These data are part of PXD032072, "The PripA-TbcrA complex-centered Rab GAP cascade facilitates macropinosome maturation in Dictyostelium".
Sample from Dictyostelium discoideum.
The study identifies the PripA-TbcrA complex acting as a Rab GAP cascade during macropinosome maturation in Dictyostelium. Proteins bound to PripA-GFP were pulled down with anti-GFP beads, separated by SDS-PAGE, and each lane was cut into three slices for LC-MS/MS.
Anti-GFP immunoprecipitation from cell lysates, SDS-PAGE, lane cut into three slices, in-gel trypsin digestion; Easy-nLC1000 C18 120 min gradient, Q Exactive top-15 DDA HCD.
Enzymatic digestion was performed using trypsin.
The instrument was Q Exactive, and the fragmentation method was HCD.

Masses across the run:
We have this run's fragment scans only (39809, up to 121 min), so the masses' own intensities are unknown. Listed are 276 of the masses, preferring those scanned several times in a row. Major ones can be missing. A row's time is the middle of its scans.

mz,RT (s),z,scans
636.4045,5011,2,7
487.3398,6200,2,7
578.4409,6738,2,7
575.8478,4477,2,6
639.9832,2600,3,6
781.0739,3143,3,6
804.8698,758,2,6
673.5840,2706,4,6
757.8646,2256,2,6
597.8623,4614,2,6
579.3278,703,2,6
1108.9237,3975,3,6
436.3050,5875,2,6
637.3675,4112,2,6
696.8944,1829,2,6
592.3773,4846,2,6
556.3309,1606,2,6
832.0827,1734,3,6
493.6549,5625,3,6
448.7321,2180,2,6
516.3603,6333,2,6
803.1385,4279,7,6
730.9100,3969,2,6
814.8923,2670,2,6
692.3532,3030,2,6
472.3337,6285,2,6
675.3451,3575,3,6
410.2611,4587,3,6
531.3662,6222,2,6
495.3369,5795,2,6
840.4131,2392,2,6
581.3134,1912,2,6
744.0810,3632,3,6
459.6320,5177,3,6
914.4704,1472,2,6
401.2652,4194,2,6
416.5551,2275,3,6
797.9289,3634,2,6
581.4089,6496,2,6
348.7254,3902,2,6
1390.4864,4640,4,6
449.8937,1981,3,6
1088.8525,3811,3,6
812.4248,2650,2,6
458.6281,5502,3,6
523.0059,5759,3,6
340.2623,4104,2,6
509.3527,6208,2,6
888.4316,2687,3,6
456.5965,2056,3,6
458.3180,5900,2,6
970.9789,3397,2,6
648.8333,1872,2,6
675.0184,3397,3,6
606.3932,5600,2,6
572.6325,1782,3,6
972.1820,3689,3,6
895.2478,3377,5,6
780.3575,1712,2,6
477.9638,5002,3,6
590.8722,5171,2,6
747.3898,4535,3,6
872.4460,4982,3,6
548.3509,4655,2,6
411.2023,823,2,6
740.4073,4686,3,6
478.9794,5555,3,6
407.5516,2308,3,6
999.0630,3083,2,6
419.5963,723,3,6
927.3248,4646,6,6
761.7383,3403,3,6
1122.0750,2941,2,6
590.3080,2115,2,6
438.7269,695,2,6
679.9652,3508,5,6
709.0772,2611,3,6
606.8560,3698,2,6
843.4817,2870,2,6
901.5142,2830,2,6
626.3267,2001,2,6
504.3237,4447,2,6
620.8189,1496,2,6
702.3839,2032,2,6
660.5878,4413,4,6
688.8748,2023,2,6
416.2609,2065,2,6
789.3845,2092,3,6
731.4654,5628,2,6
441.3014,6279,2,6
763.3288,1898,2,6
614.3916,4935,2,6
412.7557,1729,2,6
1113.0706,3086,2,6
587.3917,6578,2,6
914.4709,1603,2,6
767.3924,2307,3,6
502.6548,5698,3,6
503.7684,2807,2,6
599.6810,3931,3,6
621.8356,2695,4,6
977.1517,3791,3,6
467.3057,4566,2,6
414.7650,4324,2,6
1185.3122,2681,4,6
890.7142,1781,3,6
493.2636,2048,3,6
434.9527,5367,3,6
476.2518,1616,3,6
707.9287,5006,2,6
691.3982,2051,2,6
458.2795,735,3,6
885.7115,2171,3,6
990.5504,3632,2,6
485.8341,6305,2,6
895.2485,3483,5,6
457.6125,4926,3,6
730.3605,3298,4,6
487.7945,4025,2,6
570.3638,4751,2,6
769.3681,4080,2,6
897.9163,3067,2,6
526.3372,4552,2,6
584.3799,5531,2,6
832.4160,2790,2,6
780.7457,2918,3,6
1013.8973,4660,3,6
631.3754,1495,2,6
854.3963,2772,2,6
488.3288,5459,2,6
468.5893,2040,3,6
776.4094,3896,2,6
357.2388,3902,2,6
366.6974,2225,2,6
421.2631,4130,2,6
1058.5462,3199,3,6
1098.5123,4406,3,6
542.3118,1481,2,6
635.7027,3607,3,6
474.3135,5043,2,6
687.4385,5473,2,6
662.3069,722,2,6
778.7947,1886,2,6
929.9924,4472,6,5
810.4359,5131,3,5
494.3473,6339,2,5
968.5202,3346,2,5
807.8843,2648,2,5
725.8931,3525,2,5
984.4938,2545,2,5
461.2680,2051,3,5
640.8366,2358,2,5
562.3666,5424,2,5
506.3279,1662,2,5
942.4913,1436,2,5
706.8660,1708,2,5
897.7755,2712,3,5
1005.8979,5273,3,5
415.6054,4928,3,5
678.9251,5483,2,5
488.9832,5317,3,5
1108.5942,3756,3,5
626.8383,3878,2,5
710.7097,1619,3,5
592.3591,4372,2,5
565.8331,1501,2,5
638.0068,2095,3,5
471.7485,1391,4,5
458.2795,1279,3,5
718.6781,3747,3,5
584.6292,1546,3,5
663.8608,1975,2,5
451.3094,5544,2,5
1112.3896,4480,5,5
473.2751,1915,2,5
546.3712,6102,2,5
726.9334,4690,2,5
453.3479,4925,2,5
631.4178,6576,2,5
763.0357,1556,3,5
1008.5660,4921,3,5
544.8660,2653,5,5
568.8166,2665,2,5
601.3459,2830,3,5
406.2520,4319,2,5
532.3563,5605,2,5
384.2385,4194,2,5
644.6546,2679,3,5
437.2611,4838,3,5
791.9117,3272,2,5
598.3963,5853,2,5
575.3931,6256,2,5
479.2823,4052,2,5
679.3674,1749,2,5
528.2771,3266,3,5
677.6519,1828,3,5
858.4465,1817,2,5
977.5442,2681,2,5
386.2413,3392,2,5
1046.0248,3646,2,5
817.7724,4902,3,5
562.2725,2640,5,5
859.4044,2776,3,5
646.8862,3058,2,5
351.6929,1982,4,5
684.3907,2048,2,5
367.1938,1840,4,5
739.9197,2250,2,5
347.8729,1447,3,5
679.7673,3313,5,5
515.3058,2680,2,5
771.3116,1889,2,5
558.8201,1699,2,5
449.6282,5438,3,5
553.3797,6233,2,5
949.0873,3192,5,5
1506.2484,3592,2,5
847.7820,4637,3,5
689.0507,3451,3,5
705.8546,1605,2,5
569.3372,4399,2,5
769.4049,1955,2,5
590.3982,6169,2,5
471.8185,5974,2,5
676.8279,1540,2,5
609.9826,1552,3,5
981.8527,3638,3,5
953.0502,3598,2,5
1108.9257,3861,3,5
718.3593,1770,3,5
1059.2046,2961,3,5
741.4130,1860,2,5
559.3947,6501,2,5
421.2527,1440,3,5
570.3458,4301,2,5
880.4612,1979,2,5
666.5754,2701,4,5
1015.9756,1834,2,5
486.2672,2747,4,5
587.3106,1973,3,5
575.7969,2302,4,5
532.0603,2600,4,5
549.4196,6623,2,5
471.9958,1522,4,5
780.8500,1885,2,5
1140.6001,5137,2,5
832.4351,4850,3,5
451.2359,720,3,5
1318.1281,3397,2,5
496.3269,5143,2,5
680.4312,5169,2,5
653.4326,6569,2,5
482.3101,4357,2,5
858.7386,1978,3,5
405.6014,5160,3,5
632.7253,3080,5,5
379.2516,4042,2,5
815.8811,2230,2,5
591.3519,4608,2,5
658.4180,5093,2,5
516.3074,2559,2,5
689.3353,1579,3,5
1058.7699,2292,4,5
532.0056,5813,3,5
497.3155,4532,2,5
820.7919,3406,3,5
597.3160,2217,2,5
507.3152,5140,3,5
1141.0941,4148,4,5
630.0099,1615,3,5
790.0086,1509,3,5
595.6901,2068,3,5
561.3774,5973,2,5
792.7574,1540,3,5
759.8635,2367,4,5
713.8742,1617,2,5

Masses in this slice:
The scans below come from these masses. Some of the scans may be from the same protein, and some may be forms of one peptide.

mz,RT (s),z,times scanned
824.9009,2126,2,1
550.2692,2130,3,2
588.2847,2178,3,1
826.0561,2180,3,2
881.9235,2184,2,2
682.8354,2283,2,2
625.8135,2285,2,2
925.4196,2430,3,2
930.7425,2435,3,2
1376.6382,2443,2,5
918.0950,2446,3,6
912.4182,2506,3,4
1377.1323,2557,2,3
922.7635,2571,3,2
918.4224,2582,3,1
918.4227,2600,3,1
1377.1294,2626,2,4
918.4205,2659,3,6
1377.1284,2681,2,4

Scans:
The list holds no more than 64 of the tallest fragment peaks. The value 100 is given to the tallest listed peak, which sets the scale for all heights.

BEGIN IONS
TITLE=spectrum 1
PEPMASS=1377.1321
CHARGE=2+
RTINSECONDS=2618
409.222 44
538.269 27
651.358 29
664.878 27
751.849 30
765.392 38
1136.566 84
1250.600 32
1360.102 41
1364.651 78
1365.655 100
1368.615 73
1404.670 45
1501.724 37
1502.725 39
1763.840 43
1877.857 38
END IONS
Annotation: y(3) +SFR 409.222, y(4) +E 538.269, y(5) +L 651.358, y(6) +N 765.392, y(10) 1136.566, y(12) +NN[Deamidated] 1365.655, y(13) +H 1502.725, y(13)++ 751.849, y(15) +NF 1763.840, y(16) +N 1877.857, parent-NH3++ 1368.615
Likeliest peptide: FESQQQQNNFHNN[Deamidated]GSNINLESFR
Probability correct: 0.40
Close rivals: FESQQQQNN[Deamidated]FHNNGSNINLESFR [0.20]; FESQQQQNNFHN[Deamidated]NGSNINLESFR [0.15]; FESQQQQN[Deamidated]NFHNNGSNINLESFR [0.10]
Too few site-determining ions to place the modification firmly.

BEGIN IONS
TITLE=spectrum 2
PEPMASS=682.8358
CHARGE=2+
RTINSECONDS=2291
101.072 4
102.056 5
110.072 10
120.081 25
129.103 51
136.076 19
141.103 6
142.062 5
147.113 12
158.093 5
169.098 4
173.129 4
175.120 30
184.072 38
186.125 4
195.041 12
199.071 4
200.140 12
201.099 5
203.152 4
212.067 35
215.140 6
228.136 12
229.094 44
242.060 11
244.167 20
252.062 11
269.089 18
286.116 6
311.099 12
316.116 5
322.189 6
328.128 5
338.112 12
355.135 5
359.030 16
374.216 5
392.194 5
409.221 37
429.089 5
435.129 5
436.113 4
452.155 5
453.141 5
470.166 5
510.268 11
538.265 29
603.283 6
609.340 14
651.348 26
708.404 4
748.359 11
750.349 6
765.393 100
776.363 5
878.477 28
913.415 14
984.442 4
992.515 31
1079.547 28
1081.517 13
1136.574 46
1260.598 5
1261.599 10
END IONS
Annotation: y(1) +R 175.120, y(2) +F 322.189, y(3) +S 409.221, y(4) +E 538.265, y(5) +L 651.348, y(6) +N 765.393, y(7) +I 878.477, y(8) +N 992.515, y(9) +S 1079.547, y(10) +G 1136.574, b(2) +NN 229.094, b(3) +G 286.116, y(1)-NH3 158.093, y(3)-NH3 392.194, y(6)-NH3 748.359, b(2)-NH3 212.067, b(3)-NH3 269.089, b(4)-H2O 355.135, b(5)-NH3 470.166, a(2) 201.099, int. NI-CO 200.140, int. NI 228.136, immonium E 102.056, immonium F 120.081
Likeliest peptide: NNGSNINLESFR
Probability correct: 0.99

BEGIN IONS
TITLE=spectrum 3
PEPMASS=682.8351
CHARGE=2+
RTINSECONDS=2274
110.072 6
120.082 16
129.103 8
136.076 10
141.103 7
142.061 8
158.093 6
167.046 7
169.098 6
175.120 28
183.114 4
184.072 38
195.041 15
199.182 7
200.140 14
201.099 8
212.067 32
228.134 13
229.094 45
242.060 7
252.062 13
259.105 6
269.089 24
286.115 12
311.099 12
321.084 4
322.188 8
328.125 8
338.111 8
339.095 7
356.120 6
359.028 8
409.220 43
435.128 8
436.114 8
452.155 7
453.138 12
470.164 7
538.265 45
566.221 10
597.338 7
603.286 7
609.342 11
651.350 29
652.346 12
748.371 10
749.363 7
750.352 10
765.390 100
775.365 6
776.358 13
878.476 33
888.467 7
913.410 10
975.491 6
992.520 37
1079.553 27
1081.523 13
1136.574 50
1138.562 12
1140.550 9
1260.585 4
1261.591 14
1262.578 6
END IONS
The same precursor as scan 2 and at about the same time. Shared peaks include scan 2's y(3), y(4), y(5), y(6), y(7), y(8), y(9) and y(10).
Annotation: y(1) +R 175.120, y(2) +F 322.188, y(3) +S 409.220, y(4) +E 538.265, y(5) +L 651.350, y(6) +N 765.390, y(7) +I 878.476, y(8) +N 992.520, y(9) +S 1079.553, y(10) +G 1136.574, b(2) +NN 229.094, b(3) +G 286.115, y(1)-NH3 158.093, y(6)-NH3 748.371, y(8)-NH3 975.491, b(2)-NH3 212.067, b(3)-NH3 269.089, b(4)-NH3 356.120, b(5)-NH3 470.164, a(2) 201.099, int. NI-CO 200.140, int. NI 228.134, int. NGS 259.105, immonium F 120.082
Likeliest peptide: NNGSNINLESFR
Probability correct: 0.99

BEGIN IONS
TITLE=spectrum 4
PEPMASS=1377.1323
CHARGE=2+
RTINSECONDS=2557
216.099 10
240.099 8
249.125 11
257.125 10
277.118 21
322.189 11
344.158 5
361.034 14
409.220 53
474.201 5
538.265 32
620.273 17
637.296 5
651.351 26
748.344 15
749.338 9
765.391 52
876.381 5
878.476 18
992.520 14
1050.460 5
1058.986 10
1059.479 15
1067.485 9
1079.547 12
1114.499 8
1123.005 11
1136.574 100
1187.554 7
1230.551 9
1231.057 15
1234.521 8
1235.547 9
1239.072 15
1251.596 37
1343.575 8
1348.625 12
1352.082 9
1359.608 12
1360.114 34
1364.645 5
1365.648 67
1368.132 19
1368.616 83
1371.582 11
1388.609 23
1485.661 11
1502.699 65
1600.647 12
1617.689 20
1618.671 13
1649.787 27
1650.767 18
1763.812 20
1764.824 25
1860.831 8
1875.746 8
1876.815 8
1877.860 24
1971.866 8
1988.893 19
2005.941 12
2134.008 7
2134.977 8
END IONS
Compared with scan 2, the neutral mass is about 1388.59 Da heavier. The peaks in common include that scan's y(3), y(4), y(5), y(6), y(7), y(8), y(9) and y(10). Shifted by that mass: scan 2's b(2) to 1617.689 (b(13) here).
Annotation: y(2) +FR 322.189, y(3) +S 409.220, y(4) +E 538.265, y(5) +L 651.351, y(6) +N 765.391, y(7) +I 878.476, y(8) +N 992.520, y(9) +S 1079.547, y(10) +G 1136.574, y(11) +N[Deamidated] 1251.596, y(12) +N 1365.648, y(13) +H 1502.699, y(14) +F 1649.787, y(15) +N 1763.812, y(16) +N 1877.860, y(17) +Q 2005.941, y(18) +Q 2134.008, y(18)++ 1067.485, y(21)++ +SQQ 1239.072, b(2) +FE 277.118, b(5) +SQQ 620.273, b(7) +QQ 876.381, b(11) 1388.609, b(13) +NN[Deamidated] 1617.689, b(16) +GSN 1875.746, y(12)-NH3 1348.625, y(13)-NH3 1485.661, y(16)-NH3 1860.831, y(17)-NH3 1988.893, y(18)-NH3++ 1058.986, y(19)-NH3++ 1123.005, y(21)-NH3++ 1230.551, b(4)-H2O 474.201, b(10)-NH3 1234.521, b(11)-NH3 1371.582, b(13)-NH3 1600.647, a(2) 249.125, parent-H2O++ 1368.132, parent-NH3++ 1368.616, int. SQ 216.099, int. QQ 257.125, int. SQQ 344.158, y(18)-NH3++ M+1 1059.479, y(21)-NH3++ M+1 1231.057, y(15) M+1 1764.824
Likeliest peptide: FESQQQQNNFHNN[Deamidated]GSNINLESFR
Probability correct: 0.99

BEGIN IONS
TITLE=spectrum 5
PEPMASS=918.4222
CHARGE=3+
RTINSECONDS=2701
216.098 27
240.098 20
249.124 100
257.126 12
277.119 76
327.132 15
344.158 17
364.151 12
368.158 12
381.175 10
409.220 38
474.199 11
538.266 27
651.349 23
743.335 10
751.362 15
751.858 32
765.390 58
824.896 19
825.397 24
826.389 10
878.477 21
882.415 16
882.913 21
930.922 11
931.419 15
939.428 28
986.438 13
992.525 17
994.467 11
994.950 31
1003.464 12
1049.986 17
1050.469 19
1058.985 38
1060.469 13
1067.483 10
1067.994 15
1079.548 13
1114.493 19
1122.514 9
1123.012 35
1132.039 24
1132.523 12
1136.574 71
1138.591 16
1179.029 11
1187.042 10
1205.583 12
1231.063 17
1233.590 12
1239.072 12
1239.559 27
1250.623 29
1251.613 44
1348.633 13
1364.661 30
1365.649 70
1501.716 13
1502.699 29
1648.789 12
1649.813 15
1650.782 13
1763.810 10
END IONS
The same neutral mass as scan 4, at another charge, but 2 min later. A modification may sit on another residue here, which would move the fragments between the two sites. The peaks in common include that scan's y(6), y(7), y(8), y(9), y(10), y(15), y(18)++ and y(21)++.
Annotation: y(3) +SFR 409.220, y(4) +E 538.266, y(5) +L 651.349, y(6) +N 765.390, y(7) +I 878.477, y(8) +N 992.525, y(9) +S 1079.548, y(10) +G 1136.574, y(11) +N 1250.623, y(12) +N 1364.661, y(13) +H 1501.716, y(13)++ 751.362, y(14) +F 1648.789, y(14)++ 824.896, y(15) +N[Deamidated] 1763.810, y(15)++ 882.415, y(16)++ +N 939.428, y(17)++ +Q 1003.464, y(18)++ +Q 1067.483, y(21)++ +SQQ 1239.072, b(2) +FE 277.119, b(3) +S 364.151, y(11)-NH3 1233.590, y(16)-NH3++ 930.922, y(17)-H2O++ 994.467, y(17)-NH3++ 994.950, y(18)-NH3++ 1058.985, y(19)-H2O++ 1122.514, y(19)-NH3++ 1123.012, y(20)-NH3++ 1187.042, b(4)-H2O 474.199, a(2) 249.124, int. SQ 216.098, int. QQ 257.126, int. SQQ 344.158, y(14)++ M+1 825.397, y(15)++ M+1 882.913, y(16)-NH3++ M+1 931.419, y(18)++ M+1 1067.994
Likeliest peptide: FESQQQQNN[Deamidated]FHNNGSNINLESFR
Probability correct: 0.75
Close rivals: FESQQQQNNFHNN[Deamidated]GSNINLESFR [0.15]; FESQQQQNNFHN[Deamidated]NGSNINLESFR [0.05]
Too few site-determining ions to place the modification firmly.

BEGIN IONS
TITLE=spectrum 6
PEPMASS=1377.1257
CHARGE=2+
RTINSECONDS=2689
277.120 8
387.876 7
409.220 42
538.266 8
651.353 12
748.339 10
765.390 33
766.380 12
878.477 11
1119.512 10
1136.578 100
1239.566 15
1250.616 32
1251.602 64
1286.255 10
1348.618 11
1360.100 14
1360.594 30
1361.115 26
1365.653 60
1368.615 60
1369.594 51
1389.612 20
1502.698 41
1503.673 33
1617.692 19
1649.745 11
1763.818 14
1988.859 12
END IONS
Same precursor as scan 4, but 2 min later. Shared peaks include scan 4's y(5), y(6), y(7), y(10), y(11), y(12), y(13) and y(15).
Annotation: y(3) +SFR 409.220, y(4) +E 538.266, y(5) +L 651.353, y(6) +N 765.390, y(7) +I 878.477, y(10) +GSN 1136.578, y(11) +N[Deamidated] 1251.602, y(12) +N 1365.653, y(13) +H 1502.698, y(14) +F 1649.745, y(15) +N 1763.818, b(2) +FE 277.120, b(6) 748.339, b(13) 1617.692, b(17) 1988.859, y(12)-NH3 1348.618, parent-NH3++ 1368.615
Likeliest peptide: FESQQQQNNFHNN[Deamidated]GSNINLESFR
Probability correct: 0.98

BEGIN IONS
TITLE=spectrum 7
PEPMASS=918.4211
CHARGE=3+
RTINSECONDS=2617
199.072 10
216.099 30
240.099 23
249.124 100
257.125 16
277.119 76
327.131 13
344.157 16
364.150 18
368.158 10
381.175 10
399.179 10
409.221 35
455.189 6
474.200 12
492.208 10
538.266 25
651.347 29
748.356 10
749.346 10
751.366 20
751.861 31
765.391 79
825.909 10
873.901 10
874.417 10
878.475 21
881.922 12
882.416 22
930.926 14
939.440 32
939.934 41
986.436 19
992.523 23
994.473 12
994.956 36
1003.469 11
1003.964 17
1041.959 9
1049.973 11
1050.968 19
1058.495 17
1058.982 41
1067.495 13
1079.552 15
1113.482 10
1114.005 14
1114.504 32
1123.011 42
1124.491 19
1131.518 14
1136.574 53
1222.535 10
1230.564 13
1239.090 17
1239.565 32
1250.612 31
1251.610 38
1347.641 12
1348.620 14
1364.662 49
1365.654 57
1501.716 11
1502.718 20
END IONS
Annotation: y(3) +SFR 409.221, y(4) +E 538.266, y(5) +L 651.347, y(6) +N 765.391, y(7) +I 878.475, y(8) +N 992.523, y(9) +S 1079.552, y(10) +G 1136.574, y(11) +N[Deamidated] 1251.610, y(12) +N 1365.654, y(13) +H 1502.718, y(13)++ 751.861, y(15)++ +NF 882.416, y(16)++ +N 939.440, y(17)++ +Q 1003.469, y(18)++ +Q 1067.495, y(19)++ +Q 1131.518, b(2) +FE 277.119, b(3) +S 364.150, b(4) +Q 492.208, y(6)-NH3 748.356, y(12)-H2O 1347.641, y(12)-NH3 1348.620, y(15)-NH3++ 873.901, y(16)-NH3++ 930.926, y(17)-H2O++ 994.473, y(17)-NH3++ 994.956, y(18)-H2O++ 1058.495, y(18)-NH3++ 1058.982, y(19)-NH3++ 1123.011, y(21)-NH3++ 1230.564, b(4)-H2O 474.200, a(2) 249.124, int. SQ 216.099, int. QQ 257.125, int. SQQ 344.157, int. NFH 399.179, y(16)++ M+1 939.934, y(17)++ M+1 1003.964
Likeliest peptide: FESQQQQNNFHNN[Deamidated]GSNINLESFR
Probability correct: 0.40
Close rivals: FESQQQQN[Deamidated]NFHNNGSNINLESFR [0.30]; FESQQQQNN[Deamidated]FHNNGSNINLESFR [0.15]; FESQQQQNNFHN[Deamidated]NGSNINLESFR [0.05]
Too few site-determining ions to place the modification firmly.

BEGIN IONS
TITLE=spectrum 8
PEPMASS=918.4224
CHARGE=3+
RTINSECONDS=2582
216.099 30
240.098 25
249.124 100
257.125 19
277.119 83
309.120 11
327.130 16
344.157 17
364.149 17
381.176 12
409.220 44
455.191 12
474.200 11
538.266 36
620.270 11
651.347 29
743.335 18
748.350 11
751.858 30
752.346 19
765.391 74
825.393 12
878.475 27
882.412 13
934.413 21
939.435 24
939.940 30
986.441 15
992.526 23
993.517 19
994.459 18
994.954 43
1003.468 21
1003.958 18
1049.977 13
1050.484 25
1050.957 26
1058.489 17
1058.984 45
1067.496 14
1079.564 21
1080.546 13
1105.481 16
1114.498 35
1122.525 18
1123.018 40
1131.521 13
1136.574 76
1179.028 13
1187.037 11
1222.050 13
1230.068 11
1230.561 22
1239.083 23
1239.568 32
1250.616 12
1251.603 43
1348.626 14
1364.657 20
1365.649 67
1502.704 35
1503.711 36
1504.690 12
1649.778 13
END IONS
The same neutral mass as scan 4, in a different charge state and at about the same time. Recurring here: scan 4's y(9), y(10), y(11), y(12), y(13), y(14), y(18)++ and y(21)++.
Annotation: y(3) +SFR 409.220, y(4) +E 538.266, y(5) +L 651.347, y(6) +N 765.391, y(7) +I 878.475, y(8) +N 992.526, y(9) +S 1079.564, y(10) +G 1136.574, y(11) +N[Deamidated] 1251.603, y(12) +N 1365.649, y(13) +H 1502.704, y(13)++ 751.858, y(14) +F 1649.778, y(14)++ 825.393, y(15)++ +N 882.412, y(16)++ +N 939.435, y(17)++ +Q 1003.468, y(18)++ +Q 1067.496, y(19)++ +Q 1131.521, y(21)++ +SQ 1239.083, b(2) +FE 277.119, b(3) +S 364.149, b(5) +QQ 620.270, y(12)-NH3 1348.626, y(13)-NH3++ 743.335, y(17)-H2O++ 994.459, y(17)-NH3++ 994.954, y(18)-H2O++ 1058.489, y(18)-NH3++ 1058.984, y(19)-H2O++ 1122.525, y(19)-NH3++ 1123.018, y(20)-NH3++ 1187.037, y(21)-H2O++ 1230.068, y(21)-NH3++ 1230.561, b(4)-H2O 474.200, a(2) 249.124, int. SQ 216.099, int. QQ 257.125, int. SQQ 344.157, y(16)++ M+1 939.940, y(13) M+1 1503.711
Likeliest peptide: FESQQQQNNFHNN[Deamidated]GSNINLESFR
Probability correct: 0.90
Close rivals: FESQQQQNNFHN[Deamidated]NGSNINLESFR [0.10]
Too few site-determining ions to place the modification firmly.

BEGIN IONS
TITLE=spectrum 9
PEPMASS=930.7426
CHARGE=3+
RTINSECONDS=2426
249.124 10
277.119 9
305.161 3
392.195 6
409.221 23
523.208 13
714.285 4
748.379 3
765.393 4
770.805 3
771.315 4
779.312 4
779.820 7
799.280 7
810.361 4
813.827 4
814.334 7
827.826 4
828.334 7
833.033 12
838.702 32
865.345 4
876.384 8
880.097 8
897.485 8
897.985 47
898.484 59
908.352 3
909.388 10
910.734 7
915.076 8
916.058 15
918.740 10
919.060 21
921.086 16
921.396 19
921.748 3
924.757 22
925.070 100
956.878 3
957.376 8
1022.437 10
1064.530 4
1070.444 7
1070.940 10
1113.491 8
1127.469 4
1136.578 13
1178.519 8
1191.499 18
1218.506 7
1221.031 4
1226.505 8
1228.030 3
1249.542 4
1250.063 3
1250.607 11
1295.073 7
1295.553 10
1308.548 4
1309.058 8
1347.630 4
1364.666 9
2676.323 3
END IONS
Annotation: no ion series assigned
Likeliest peptide: unknown

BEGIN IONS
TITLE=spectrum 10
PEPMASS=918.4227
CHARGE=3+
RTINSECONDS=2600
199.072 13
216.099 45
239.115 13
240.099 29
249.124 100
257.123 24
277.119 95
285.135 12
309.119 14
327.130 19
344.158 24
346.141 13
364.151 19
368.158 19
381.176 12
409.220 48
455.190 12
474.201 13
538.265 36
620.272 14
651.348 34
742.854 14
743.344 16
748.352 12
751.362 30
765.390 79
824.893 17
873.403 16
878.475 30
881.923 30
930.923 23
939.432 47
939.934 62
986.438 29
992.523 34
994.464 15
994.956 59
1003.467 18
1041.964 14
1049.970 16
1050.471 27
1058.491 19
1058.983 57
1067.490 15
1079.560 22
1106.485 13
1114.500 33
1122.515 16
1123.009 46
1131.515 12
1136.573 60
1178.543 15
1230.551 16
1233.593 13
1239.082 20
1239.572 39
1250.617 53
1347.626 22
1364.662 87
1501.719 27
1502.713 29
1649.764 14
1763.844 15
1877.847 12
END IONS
The same precursor as scan 8 and at about the same time. A modification may sit on another residue here, which would move the fragments between the two sites. Recurring here: scan 8's y(8), y(9), y(10), y(16)++, y(17)++, y(18)++, y(19)++ and y(21)++.
Annotation: y(3) +SFR 409.220, y(4) +E 538.265, y(5) +L 651.348, y(6) +N 765.390, y(7) +I 878.475, y(8) +N 992.523, y(9) +S 1079.560, y(10) +G 1136.573, y(11) +N 1250.617, y(12) +N 1364.662, y(13) +H 1501.719, y(13)++ 751.362, y(14)++ +F 824.893, y(15)++ +N 881.923, y(16) +N[Deamidated] 1877.847, y(16)++ 939.432, y(17)++ +Q 1003.467, y(18)++ +Q 1067.490, y(19)++ +Q 1131.515, y(21)++ +SQ 1239.082, b(2) +FE 277.119, b(3) +S 364.151, b(5) +QQ 620.272, y(11)-NH3 1233.593, y(12)-NH3 1347.626, y(13)-NH3++ 742.854, y(15)-NH3++ 873.403, y(16)-NH3++ 930.923, y(17)-H2O++ 994.464, y(17)-NH3++ 994.956, y(18)-H2O++ 1058.491, y(18)-NH3++ 1058.983, y(19)-H2O++ 1122.515, y(19)-NH3++ 1123.009, y(21)-NH3++ 1230.551, b(3)-H2O 346.141, b(4)-H2O 474.201, a(2) 249.124, int. SQ 216.099, int. QQ 257.123, int. FH 285.135, int. SQQ 344.158, y(16)++ M+1 939.934, y(13) M+1 1502.713
Likeliest peptide: FESQQQQN[Deamidated]NFHNNGSNINLESFR
Probability correct: 0.85
Close rivals: FESQQQQNN[Deamidated]FHNNGSNINLESFR [0.10]
Too few site-determining ions to place the modification firmly.

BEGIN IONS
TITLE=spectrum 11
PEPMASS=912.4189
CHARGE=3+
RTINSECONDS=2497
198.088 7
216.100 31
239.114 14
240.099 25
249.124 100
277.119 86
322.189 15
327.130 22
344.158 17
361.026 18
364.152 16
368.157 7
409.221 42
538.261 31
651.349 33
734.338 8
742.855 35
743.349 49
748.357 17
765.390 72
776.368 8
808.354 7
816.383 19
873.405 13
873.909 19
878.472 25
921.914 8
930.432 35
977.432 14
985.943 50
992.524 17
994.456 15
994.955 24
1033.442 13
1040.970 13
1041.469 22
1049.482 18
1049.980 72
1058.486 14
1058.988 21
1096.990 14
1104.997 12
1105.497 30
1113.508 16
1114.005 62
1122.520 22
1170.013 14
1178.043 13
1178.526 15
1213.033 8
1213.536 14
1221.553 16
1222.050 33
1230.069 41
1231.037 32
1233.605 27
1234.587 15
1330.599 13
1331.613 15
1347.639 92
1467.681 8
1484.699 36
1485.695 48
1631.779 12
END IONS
Compared with scan 6, this peptide measures about 18.00 Da lighter. The peaks in common include that scan's b(2), y(3), y(4), y(5), y(6) and y(7). Shifted by that mass: scan 6's y(11) to 1233.605, y(12) to 1347.639, y(13) to 1484.699, y(14) to 1631.779.
Annotation: y(2) +FR 322.189, y(3) +S 409.221, y(4) +E 538.261, y(5) +L 651.349, y(6) +N 765.390, y(7) +I 878.472, y(8) +N 992.524, y(11) +N[Ammonia-loss]GS 1233.605, y(12) +N 1347.639, y(13) +H 1484.699, y(13)++ 742.855, y(14) +F 1631.779, y(14)++ 816.383, y(15)++ +N 873.405, y(16)++ +N 930.432, y(17)++ +Q 994.456, y(18)++ +Q 1058.486, y(19)++ +Q 1122.520, y(21)++ +SQ 1230.069, b(2) +FE 277.119, b(3) +S 364.152, y(6)-NH3 748.357, y(12)-NH3 1330.599, y(13)-NH3 1467.681, y(13)-NH3++ 734.338, y(16)-NH3++ 921.914, y(17)-NH3++ 985.943, y(18)-H2O++ 1049.482, y(18)-NH3++ 1049.980, y(19)-H2O++ 1113.508, y(19)-NH3++ 1114.005, y(20)-NH3++ 1178.043, y(21)-NH3++ 1221.553, a(2) 249.124, int. SQ-H2O 198.088, int. SQ 216.100, int. SQQ 344.158, y(13)++ M+1 743.349, y(15)++ M+1 873.909, y(17)++ M+1 994.955, y(18)++ M+1 1058.988, y(21)-NH3++ M+1 1222.050, y(12)-NH3 M+1 1331.613, y(13) M+1 1485.695
Likeliest peptide: FESQQQQNNFHNN[Ammonia-loss]GSNINLESFR
Probability correct: 0.60
Close rivals: FESQQQQNNFHN[Ammonia-loss]NGSNINLESFR [0.10]
Too few site-determining ions to place the modification firmly.

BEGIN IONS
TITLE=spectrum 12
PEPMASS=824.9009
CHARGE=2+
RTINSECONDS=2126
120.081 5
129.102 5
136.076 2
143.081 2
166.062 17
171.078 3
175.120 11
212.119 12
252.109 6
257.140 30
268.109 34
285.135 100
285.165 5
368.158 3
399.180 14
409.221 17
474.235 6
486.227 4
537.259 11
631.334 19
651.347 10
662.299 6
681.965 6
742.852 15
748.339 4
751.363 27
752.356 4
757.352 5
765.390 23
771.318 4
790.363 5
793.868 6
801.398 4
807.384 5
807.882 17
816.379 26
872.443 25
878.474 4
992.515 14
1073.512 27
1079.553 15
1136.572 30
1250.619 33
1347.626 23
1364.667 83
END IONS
Relative to scan 2, the neutral mass is about 284.13 Da heavier. The peaks in common include scan 2's y(1), y(3), y(5), y(6), y(7), y(8), y(9) and y(10).
Annotation: y(1) +R 175.120, y(3) +SF 409.221, y(5) +LE 651.347, y(6) +N 765.390, y(7) +I 878.474, y(8) +N 992.515, y(9) +S 1079.553, y(10) +G 1136.572, y(11) +N 1250.619, y(12) +N 1364.667, y(13)++ +H 751.363, b(2) +FH 285.135, b(3) +N 399.180, b(7) 771.318, y(12)-NH3 1347.626, y(13)-NH3++ 742.852, a(2) 257.140, parent-NH3++ 816.379, int. HN 252.109, immonium F 120.081
Likeliest peptide: FHNNGSNINLESFR
Probability correct: 0.99

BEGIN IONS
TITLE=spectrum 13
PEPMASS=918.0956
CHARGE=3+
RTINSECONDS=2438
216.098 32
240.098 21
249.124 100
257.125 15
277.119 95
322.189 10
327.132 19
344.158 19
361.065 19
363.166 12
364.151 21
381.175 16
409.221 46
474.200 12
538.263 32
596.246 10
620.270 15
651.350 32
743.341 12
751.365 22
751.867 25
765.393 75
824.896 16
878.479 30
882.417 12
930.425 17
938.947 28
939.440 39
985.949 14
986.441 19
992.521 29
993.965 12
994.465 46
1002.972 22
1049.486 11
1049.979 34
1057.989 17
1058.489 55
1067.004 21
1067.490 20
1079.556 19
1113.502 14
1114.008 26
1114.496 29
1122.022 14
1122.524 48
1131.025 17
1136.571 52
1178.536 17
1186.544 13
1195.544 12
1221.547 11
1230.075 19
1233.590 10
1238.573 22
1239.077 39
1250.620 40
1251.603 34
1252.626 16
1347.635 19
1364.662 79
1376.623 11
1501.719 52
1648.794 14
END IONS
Against scan 6, this peptide measures about 0.97 Da lighter. The peaks in common include scan 6's b(2), y(3), y(4), y(5), y(6), y(7) and y(10). Moved by the same mass: that scan's y(11) to 1250.620, y(12) to 1364.662, y(13) to 1501.719, y(14) to 1648.794.
Annotation: y(2) +FR 322.189, y(3) +S 409.221, y(4) +E 538.263, y(5) +L 651.350, y(6) +N 765.393, y(7) +I 878.479, y(8) +N 992.521, y(9) +S 1079.556, y(10) +G 1136.571, y(11) +N 1250.620, y(12) +N 1364.662, y(13) +H 1501.719, y(13)++ 751.365, y(14) +F 1648.794, y(14)++ 824.896, y(16)++ +NN 938.947, y(17)++ +Q 1002.972, y(18)++ +Q 1067.004, y(19)++ +Q 1131.025, y(21)++ +SQ 1238.573, b(2) +FE 277.119, b(3) +S 364.151, b(5) +QQ 620.270, y(11)-NH3 1233.590, y(12)-NH3 1347.635, y(16)-NH3++ 930.425, y(17)-H2O++ 993.965, y(17)-NH3++ 994.465, y(18)-H2O++ 1057.989, y(18)-NH3++ 1058.489, y(19)-H2O++ 1122.022, y(19)-NH3++ 1122.524, y(20)-NH3++ 1186.544, y(21)-NH3++ 1230.075, b(4)-H2O 474.200, a(2) 249.124, int. SQ 216.098, int. QQ 257.125, int. SQQ 344.158, y(13)++ M+1 751.867, y(16)++ M+1 939.440, y(21)++ M+1 1239.077
Likeliest peptide: FESQQQQNNFHNNGSNINLESFR
Probability correct: 0.99

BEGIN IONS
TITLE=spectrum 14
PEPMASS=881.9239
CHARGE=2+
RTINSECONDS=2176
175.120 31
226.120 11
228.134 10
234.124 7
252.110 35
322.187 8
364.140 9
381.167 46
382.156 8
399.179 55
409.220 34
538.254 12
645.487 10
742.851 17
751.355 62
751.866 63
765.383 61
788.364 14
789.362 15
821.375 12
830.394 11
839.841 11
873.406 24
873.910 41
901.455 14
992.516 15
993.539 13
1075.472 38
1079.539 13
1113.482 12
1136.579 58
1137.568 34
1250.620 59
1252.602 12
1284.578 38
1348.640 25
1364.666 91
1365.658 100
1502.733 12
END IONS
Against scan 12, the neutral mass is about 114.05 Da heavier. Recurring here: that scan's y(3), y(6), y(8), y(9), y(10), y(11), y(12) and y(13)++. Shifted by that mass: scan 12's b(2) to 399.179 (b(3) here).
Annotation: y(1) +R 175.120, y(2) +F 322.187, y(3) +S 409.220, y(4) +E 538.254, y(6) +NL 765.383, y(8) +NI 992.516, y(9) +S 1079.539, y(10) +G 1136.579, y(11) +N 1250.620, y(12) +N 1364.666, y(13)++ +H 751.355, b(3) +NFH 399.179, y(13)-NH3++ 742.851, b(3)-H2O 381.167, b(3)-NH3 382.156, a(2) 234.124, parent-NH3++ 873.406, int. NI 228.134, int. HN 252.110, parent-NH3++ M+1 873.910, y(12) M+1 1365.658
Likeliest peptide: NFHNNGSNINLESFR
Probability correct: 0.99

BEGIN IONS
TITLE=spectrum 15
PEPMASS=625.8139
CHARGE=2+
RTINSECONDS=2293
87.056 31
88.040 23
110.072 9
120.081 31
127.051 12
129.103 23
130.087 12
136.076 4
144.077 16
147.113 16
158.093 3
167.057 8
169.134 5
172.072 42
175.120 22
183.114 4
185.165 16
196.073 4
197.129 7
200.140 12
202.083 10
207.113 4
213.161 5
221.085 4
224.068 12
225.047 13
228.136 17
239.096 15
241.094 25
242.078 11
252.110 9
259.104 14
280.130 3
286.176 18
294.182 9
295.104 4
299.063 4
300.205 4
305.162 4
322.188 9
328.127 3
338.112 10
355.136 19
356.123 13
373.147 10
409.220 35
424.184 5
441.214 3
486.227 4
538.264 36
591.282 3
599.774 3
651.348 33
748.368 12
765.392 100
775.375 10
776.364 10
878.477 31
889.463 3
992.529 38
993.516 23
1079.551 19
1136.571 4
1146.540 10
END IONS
Compared with scan 3, this peptide measures about 114.04 Da lighter. Shared peaks include that scan's y(2), y(3), y(4), y(5), y(6), y(7), y(9) and y(10). Shifted by that mass: scan 3's b(3) to 172.072 (b(2) here).
Annotation: y(1) +R 175.120, y(2) +F 322.188, y(3) +S 409.220, y(4) +E 538.264, y(5) +L 651.348, y(6) +N 765.392, y(7) +I 878.477, y(9) +SN 1079.551, y(10) +G 1136.571, b(2) +NG 172.072, b(3) +S 259.104, b(4) +N 373.147, b(5) +I 486.227, y(1)-NH3 158.093, y(2)-NH3 305.162, y(6)-NH3 748.368, b(3)-H2O 241.094, b(3)-NH3 242.078, b(4)-H2O 355.136, b(4)-NH3 356.123, a(1) 87.056, a(2) 144.077, int. NI-CO 200.140, int. SN 202.083, int. NI 228.136, immonium F 120.081
Likeliest peptide: NGSNINLESFR
Probability correct: 0.99

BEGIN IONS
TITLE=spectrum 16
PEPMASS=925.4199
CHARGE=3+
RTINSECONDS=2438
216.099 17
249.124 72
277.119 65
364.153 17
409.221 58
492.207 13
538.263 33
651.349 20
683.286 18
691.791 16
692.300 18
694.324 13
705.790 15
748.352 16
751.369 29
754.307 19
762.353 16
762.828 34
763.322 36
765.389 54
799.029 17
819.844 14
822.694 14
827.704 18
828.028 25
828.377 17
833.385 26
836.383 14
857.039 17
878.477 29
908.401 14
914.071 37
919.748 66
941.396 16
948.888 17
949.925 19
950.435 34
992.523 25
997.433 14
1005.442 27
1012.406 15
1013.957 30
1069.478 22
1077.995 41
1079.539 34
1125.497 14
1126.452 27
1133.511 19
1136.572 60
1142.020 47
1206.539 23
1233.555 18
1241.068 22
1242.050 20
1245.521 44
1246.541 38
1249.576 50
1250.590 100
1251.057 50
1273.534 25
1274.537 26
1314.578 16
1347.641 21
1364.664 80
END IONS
Annotation: no ion series assigned
Likeliest peptide: unknown

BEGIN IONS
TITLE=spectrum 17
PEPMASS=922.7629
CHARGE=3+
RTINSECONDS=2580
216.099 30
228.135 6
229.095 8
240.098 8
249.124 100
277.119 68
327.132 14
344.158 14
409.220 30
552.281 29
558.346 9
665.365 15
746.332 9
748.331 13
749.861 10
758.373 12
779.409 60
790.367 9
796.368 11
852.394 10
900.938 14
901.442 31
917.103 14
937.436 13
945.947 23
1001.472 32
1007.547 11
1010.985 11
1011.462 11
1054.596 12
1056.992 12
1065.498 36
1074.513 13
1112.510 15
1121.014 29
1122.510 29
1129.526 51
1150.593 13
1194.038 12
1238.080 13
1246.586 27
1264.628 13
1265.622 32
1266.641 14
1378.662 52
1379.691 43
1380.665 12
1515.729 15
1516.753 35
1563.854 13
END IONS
Against scan 13, this peptide measures about 14.00 Da heavier. The peaks in common include that scan's b(2) and y(3). Moved by the same mass: scan 13's y(5) to 665.365, y(6) to 779.409, y(10) to 1150.593, y(11) to 1264.628, y(12) to 1378.662.
Annotation: y(3) +SFR 409.220, y(4) +E[Methyl] 552.281, y(5) +L 665.365, y(6) +N 779.409, y(10) 1150.593, y(11) +N 1264.628, y(12) +N 1378.662, y(13) +H 1515.729, y(13)++ 758.373, y(16)++ +NNF 945.947, b(2) +FE 277.119, b(6) 748.331, y(13)-NH3++ 749.861, y(16)-NH3++ 937.436, y(17)-NH3++ 1001.472, y(18)-NH3++ 1065.498, y(19)-NH3++ 1129.526, a(2) 249.124, int. SQ 216.099, int. NI 228.135, int. NN 229.095, int. SQQ 344.158
Likeliest peptide: FESQQQQNNFHNNGSNINLE[Methyl]SFR
Probability correct: 0.90

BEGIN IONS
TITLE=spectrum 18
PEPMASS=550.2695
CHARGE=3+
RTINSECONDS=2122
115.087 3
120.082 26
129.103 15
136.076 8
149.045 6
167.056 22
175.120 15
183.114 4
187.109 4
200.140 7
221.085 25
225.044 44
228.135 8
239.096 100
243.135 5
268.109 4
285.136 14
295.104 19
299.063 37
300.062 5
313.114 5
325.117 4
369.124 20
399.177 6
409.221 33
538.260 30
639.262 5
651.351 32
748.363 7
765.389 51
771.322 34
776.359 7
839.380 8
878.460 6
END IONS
The same neutral mass as scan 12, in a different charge state and at about the same time. Shared peaks include scan 12's b(2), b(3), b(7), y(1), y(3), y(5), y(6) and y(7).
Annotation: y(1) +R 175.120, y(3) +SF 409.221, y(4) +E 538.260, y(5) +L 651.351, y(6) +N 765.389, y(7) +I 878.460, b(2) +FH 285.136, b(3) +N 399.177, b(7) 771.322, y(6)-NH3 748.363, b(6)-H2O 639.262, int. NI-CO 200.140, int. NI 228.135, int. LE 243.135, immonium F 120.082
Likeliest peptide: FHNNGSNINLESFR
Probability correct: 0.99

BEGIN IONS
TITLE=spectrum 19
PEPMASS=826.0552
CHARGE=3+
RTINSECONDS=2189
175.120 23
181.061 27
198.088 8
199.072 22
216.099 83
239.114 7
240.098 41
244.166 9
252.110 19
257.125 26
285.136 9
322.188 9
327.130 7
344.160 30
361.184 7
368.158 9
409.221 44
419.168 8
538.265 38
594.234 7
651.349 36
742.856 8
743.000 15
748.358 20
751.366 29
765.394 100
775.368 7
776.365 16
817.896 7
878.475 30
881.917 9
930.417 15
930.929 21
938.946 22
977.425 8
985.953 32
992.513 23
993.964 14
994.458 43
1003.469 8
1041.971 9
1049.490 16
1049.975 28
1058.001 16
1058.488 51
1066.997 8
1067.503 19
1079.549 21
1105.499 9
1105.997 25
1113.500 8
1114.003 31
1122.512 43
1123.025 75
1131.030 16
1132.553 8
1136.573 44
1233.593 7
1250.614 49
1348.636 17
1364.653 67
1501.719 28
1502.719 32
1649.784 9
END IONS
Relative to scan 13, this peptide measures about 276.12 Da lighter. Shared peaks include that scan's y(10), y(11), y(12), y(13), y(13)++, y(16)++, y(18)++ and y(19)++.
Annotation: y(1) +R 175.120, y(2) +F 322.188, y(3) +S 409.221, y(4) +E 538.265, y(5) +L 651.349, y(6) +N 765.394, y(7) +I 878.475, y(8) +N 992.513, y(9) +S 1079.549, y(10) +G 1136.573, y(11) +N 1250.614, y(12) +N 1364.653, y(13) +H 1501.719, y(13)++ 751.366, y(15)++ +NF 881.917, y(16)++ +N 938.946, y(18)++ +QQ 1066.997, y(19)++ +Q 1131.030, b(2) +SQ 216.099, b(3) +Q 344.160, y(6)-NH3 748.358, y(11)-NH3 1233.593, y(13)-NH3++ 742.856, y(16)-NH3++ 930.417, y(17)-H2O++ 993.964, y(17)-NH3++ 994.458, y(18)-H2O++ 1058.001, y(18)-NH3++ 1058.488, y(19)-NH3++ 1122.512, b(2)-H2O 198.088, b(2)-NH3 199.072, b(3)-NH3 327.130, int. HN 252.110, int. QQ 257.125, int. FH 285.136, y(18)++ M+1 1067.503, y(13) M+1 1502.719
Likeliest peptide: SQQQQNNFHNNGSNINLESFR
Probability correct: 0.99

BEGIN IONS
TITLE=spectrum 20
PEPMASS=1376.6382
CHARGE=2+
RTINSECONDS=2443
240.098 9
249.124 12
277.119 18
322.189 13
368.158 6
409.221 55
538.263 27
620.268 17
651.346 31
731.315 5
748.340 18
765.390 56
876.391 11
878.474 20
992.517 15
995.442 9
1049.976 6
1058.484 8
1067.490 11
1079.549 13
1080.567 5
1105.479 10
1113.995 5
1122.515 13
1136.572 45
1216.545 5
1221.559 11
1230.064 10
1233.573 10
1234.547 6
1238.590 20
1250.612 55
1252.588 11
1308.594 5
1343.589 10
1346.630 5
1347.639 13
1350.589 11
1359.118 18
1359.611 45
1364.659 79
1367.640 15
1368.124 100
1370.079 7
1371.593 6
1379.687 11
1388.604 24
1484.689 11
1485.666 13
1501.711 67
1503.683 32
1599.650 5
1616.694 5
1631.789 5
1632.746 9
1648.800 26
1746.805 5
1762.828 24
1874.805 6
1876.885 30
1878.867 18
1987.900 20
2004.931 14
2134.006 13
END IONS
The same neutral mass as scan 13, in a different charge state and at about the same time. The peaks in common include scan 13's y(7), y(8), y(9), y(10), y(11), y(12), y(13) and y(14).
Annotation: y(2) +FR 322.189, y(3) +S 409.221, y(4) +E 538.263, y(5) +L 651.346, y(6) +N 765.390, y(7) +I 878.474, y(8) +N 992.517, y(9) +S 1079.549, y(10) +G 1136.572, y(11) +N 1250.612, y(12) +N 1364.659, y(13) +H 1501.711, y(14) +F 1648.800, y(15) +N 1762.828, y(16) +N 1876.885, y(17) +Q 2004.931, b(2) +FE 277.119, b(5) +SQQ 620.268, b(7) +QQ 876.391, b(11) 1388.604, b(13) +NN 1616.694, b(16) +GSN 1874.805, y(12)-NH3 1347.639, y(13)-NH3 1484.689, y(18)-NH3++ 1058.484, y(19)-NH3++ 1122.515, y(21)-NH3++ 1230.064, b(13)-NH3 1599.650, a(2) 249.124, parent-H2O++ 1367.640, parent-NH3++ 1368.124
Likeliest peptide: FESQQQQNNFHNNGSNINLESFR
Probability correct: 0.99

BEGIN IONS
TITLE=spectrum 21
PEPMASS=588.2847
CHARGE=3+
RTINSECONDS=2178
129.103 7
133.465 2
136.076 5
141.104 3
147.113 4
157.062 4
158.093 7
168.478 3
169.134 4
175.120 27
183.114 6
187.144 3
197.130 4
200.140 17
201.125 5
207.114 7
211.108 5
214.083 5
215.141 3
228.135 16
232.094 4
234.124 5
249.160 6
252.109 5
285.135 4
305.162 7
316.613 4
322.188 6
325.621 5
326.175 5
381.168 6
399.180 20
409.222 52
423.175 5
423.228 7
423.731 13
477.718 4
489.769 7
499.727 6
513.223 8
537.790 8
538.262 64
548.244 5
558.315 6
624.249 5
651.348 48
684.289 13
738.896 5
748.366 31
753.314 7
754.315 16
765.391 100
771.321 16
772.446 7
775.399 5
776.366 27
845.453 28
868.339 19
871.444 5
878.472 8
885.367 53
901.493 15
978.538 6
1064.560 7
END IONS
Same neutral mass as scan 14, in a different charge state and at about the same time. Shared peaks include that scan's b(3), y(1), y(2), y(3), y(4) and y(6).
Annotation: y(1) +R 175.120, y(2) +F 322.188, y(3) +S 409.222, y(4) +E 538.262, y(5) +L 651.348, y(5)++ 326.175, y(6) +N 765.391, y(7) +I 878.472, b(3) +NFH 399.180, b(4) +N 513.223, b(6) +NG 684.289, b(7) +S 771.321, b(8) +N 885.367, b(9)++ +I 499.727, y(1)-NH3 158.093, y(2)-NH3 305.162, y(6)-NH3 748.366, b(3)-H2O 381.168, b(7)-H2O 753.314, b(8)-NH3 868.339, a(2) 234.124, int. NI-CO 200.140, int. NI 228.135, int. HN 252.109, int. FH 285.135, int. HNNG 423.175
Likeliest peptide: NFHNNGSNINLESFR
Probability correct: 0.99

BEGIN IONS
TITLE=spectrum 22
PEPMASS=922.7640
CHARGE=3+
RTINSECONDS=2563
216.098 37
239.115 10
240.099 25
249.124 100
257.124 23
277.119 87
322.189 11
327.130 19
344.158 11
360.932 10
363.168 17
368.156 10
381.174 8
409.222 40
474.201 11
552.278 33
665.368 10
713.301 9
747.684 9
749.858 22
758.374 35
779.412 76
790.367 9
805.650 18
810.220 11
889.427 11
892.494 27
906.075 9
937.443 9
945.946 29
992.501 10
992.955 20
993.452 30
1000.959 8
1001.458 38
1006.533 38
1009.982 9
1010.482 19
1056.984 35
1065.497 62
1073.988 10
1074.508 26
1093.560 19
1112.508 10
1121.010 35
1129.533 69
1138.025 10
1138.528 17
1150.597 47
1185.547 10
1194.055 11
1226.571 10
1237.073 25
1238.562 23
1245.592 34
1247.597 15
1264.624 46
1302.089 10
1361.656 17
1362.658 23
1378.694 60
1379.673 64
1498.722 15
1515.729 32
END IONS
The same precursor as scan 17 and at about the same time. The peaks in common include scan 17's y(4), y(5), y(6), y(10), y(11), y(13), y(13)++ and y(16)++.
Annotation: y(2) +FR 322.189, y(3) +S 409.222, y(4) +E[Methyl] 552.278, y(5) +L 665.368, y(6) +N 779.412, y(7) +I 892.494, y(8) +N 1006.533, y(9) +S 1093.560, y(10) +G 1150.597, y(11) +N 1264.624, y(12) +N 1378.694, y(13) +H 1515.729, y(13)++ 758.374, y(16)++ +NNF 945.946, y(17)++ +Q 1009.982, y(18)++ +Q 1073.988, y(19)++ +Q 1138.025, y(21)++ +SQ 1245.592, b(2) +FE 277.119, y(11)-NH3 1247.597, y(12)-NH3 1361.656, y(13)-NH3 1498.722, y(13)-NH3++ 749.858, y(16)-NH3++ 937.443, y(17)-H2O++ 1000.959, y(17)-NH3++ 1001.458, y(18)-NH3++ 1065.497, y(19)-NH3++ 1129.533, y(21)-NH3++ 1237.073, b(4)-H2O 474.201, a(2) 249.124, int. SQ 216.098, int. QQ 257.124, int. SQQ 344.158, y(17)++ M+1 1010.482, y(19)++ M+1 1138.528, y(12)-NH3 M+1 1362.658
Likeliest peptide: FESQQQQNNFHNNGSNINLE[Methyl]SFR
Probability correct: 0.90

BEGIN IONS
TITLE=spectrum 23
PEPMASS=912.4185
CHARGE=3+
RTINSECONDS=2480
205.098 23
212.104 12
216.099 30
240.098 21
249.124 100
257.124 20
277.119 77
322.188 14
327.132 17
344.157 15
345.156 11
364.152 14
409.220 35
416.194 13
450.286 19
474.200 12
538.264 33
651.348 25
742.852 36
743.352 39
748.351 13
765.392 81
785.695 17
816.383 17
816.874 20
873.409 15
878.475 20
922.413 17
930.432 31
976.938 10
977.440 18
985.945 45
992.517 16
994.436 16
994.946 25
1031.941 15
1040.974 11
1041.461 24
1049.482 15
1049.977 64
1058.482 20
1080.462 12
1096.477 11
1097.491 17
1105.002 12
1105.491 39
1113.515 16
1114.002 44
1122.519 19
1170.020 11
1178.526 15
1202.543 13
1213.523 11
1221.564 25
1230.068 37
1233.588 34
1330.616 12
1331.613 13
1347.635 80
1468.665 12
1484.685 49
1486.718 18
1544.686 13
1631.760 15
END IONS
Against scan 20, this peptide measures about 17.03 Da lighter. The peaks in common include scan 20's b(2), y(2), y(3), y(4), y(5), y(6), y(7) and y(8). Moved by the same mass: that scan's y(11) to 1233.588, y(12) to 1347.635, y(13) to 1484.685, y(14) to 1631.760.
Annotation: y(2) +FR 322.188, y(3) +S 409.220, y(4) +E 538.264, y(5) +L 651.348, y(6) +N 765.392, y(7) +I 878.475, y(8) +N 992.517, y(11) +N[Ammonia-loss]GS 1233.588, y(12) +N 1347.635, y(13) +H 1484.685, y(13)++ 742.852, y(14) +F 1631.760, y(14)++ 816.383, y(15)++ +N 873.409, y(16)++ +N 930.432, y(18)++ +QQ 1058.482, y(19)++ +Q 1122.519, y(21)++ +SQ 1230.068, b(2) +FE 277.119, b(3) +S 364.152, y(12)-NH3 1330.616, y(17)-NH3++ 985.945, y(18)-H2O++ 1049.482, y(18)-NH3++ 1049.977, y(19)-H2O++ 1113.515, y(19)-NH3++ 1114.002, b(4)-H2O 474.200, a(2) 249.124, int. SQ 216.099, int. QQ 257.124, int. SQQ 344.157, y(13)++ M+1 743.352, y(12)-NH3 M+1 1331.613
Likeliest peptide: FESQQQQNNFHNN[Ammonia-loss]GSNINLESFR
Probability correct: 0.65
Close rivals: FESQQQQNNFHN[Ammonia-loss]NGSNINLESFR [0.05]
Too few site-determining ions to place the modification firmly.

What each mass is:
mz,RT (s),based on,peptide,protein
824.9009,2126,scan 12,FHNNGSNINLESFR,DDB_G0275795
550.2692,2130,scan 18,FHNNGSNINLESFR,DDB_G0275795
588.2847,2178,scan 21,NFHNNGSNINLESFR,DDB_G0275795
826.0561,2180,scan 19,SQQQQNNFHNNGSNINLESFR,DDB_G0275795
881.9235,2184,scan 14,NFHNNGSNINLESFR,DDB_G0275795
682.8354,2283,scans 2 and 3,NNGSNINLESFR,DDB_G0275795
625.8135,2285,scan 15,NGSNINLESFR,DDB_G0275795
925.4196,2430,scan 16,unknown,-
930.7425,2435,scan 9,unknown,-
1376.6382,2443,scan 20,FESQQQQNNFHNNGSNINLESFR,DDB_G0275795
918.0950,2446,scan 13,FESQQQQNNFHNNGSNINLESFR,DDB_G0275795
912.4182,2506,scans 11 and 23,FESQQQQNNFHNN[Ammonia-loss]GSNINLESFR (uncertain),"DDB_G0275795, if the peptide is right"
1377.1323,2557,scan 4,FESQQQQNNFHNN[Deamidated]GSNINLESFR,DDB_G0275795
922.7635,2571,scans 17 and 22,FESQQQQNNFHNNGSNINLE[Methyl]SFR,DDB_G0275795
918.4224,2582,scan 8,FESQQQQNNFHNN[Deamidated]GSNINLESFR (site uncertain),DDB_G0275795
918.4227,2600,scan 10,FESQQQQN[Deamidated]NFHNNGSNINLESFR (site uncertain),DDB_G0275795
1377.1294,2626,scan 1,FESQQQQNNFHNN[Deamidated]GSNINLESFR (site uncertain),DDB_G0275795
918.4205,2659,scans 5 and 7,FESQQQQNN[Deamidated]FHNNGSNINLESFR (site uncertain),DDB_G0275795
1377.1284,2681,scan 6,FESQQQQNNFHNN[Deamidated]GSNINLESFR,DDB_G0275795

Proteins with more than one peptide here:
- Scans 1, 2, 3, 4, 5, 6, 7, 8, 10, 12, 13, 14, 15, 17, 18, 19, 20, 21 and 22: 6 peptides of PH domain-containing protein DDB_G0275795 (DDB_G0275795, Q1ZXL0). These scans cover residues 460-482 of its 808 residues. Scans 11 and 23 may belong here too.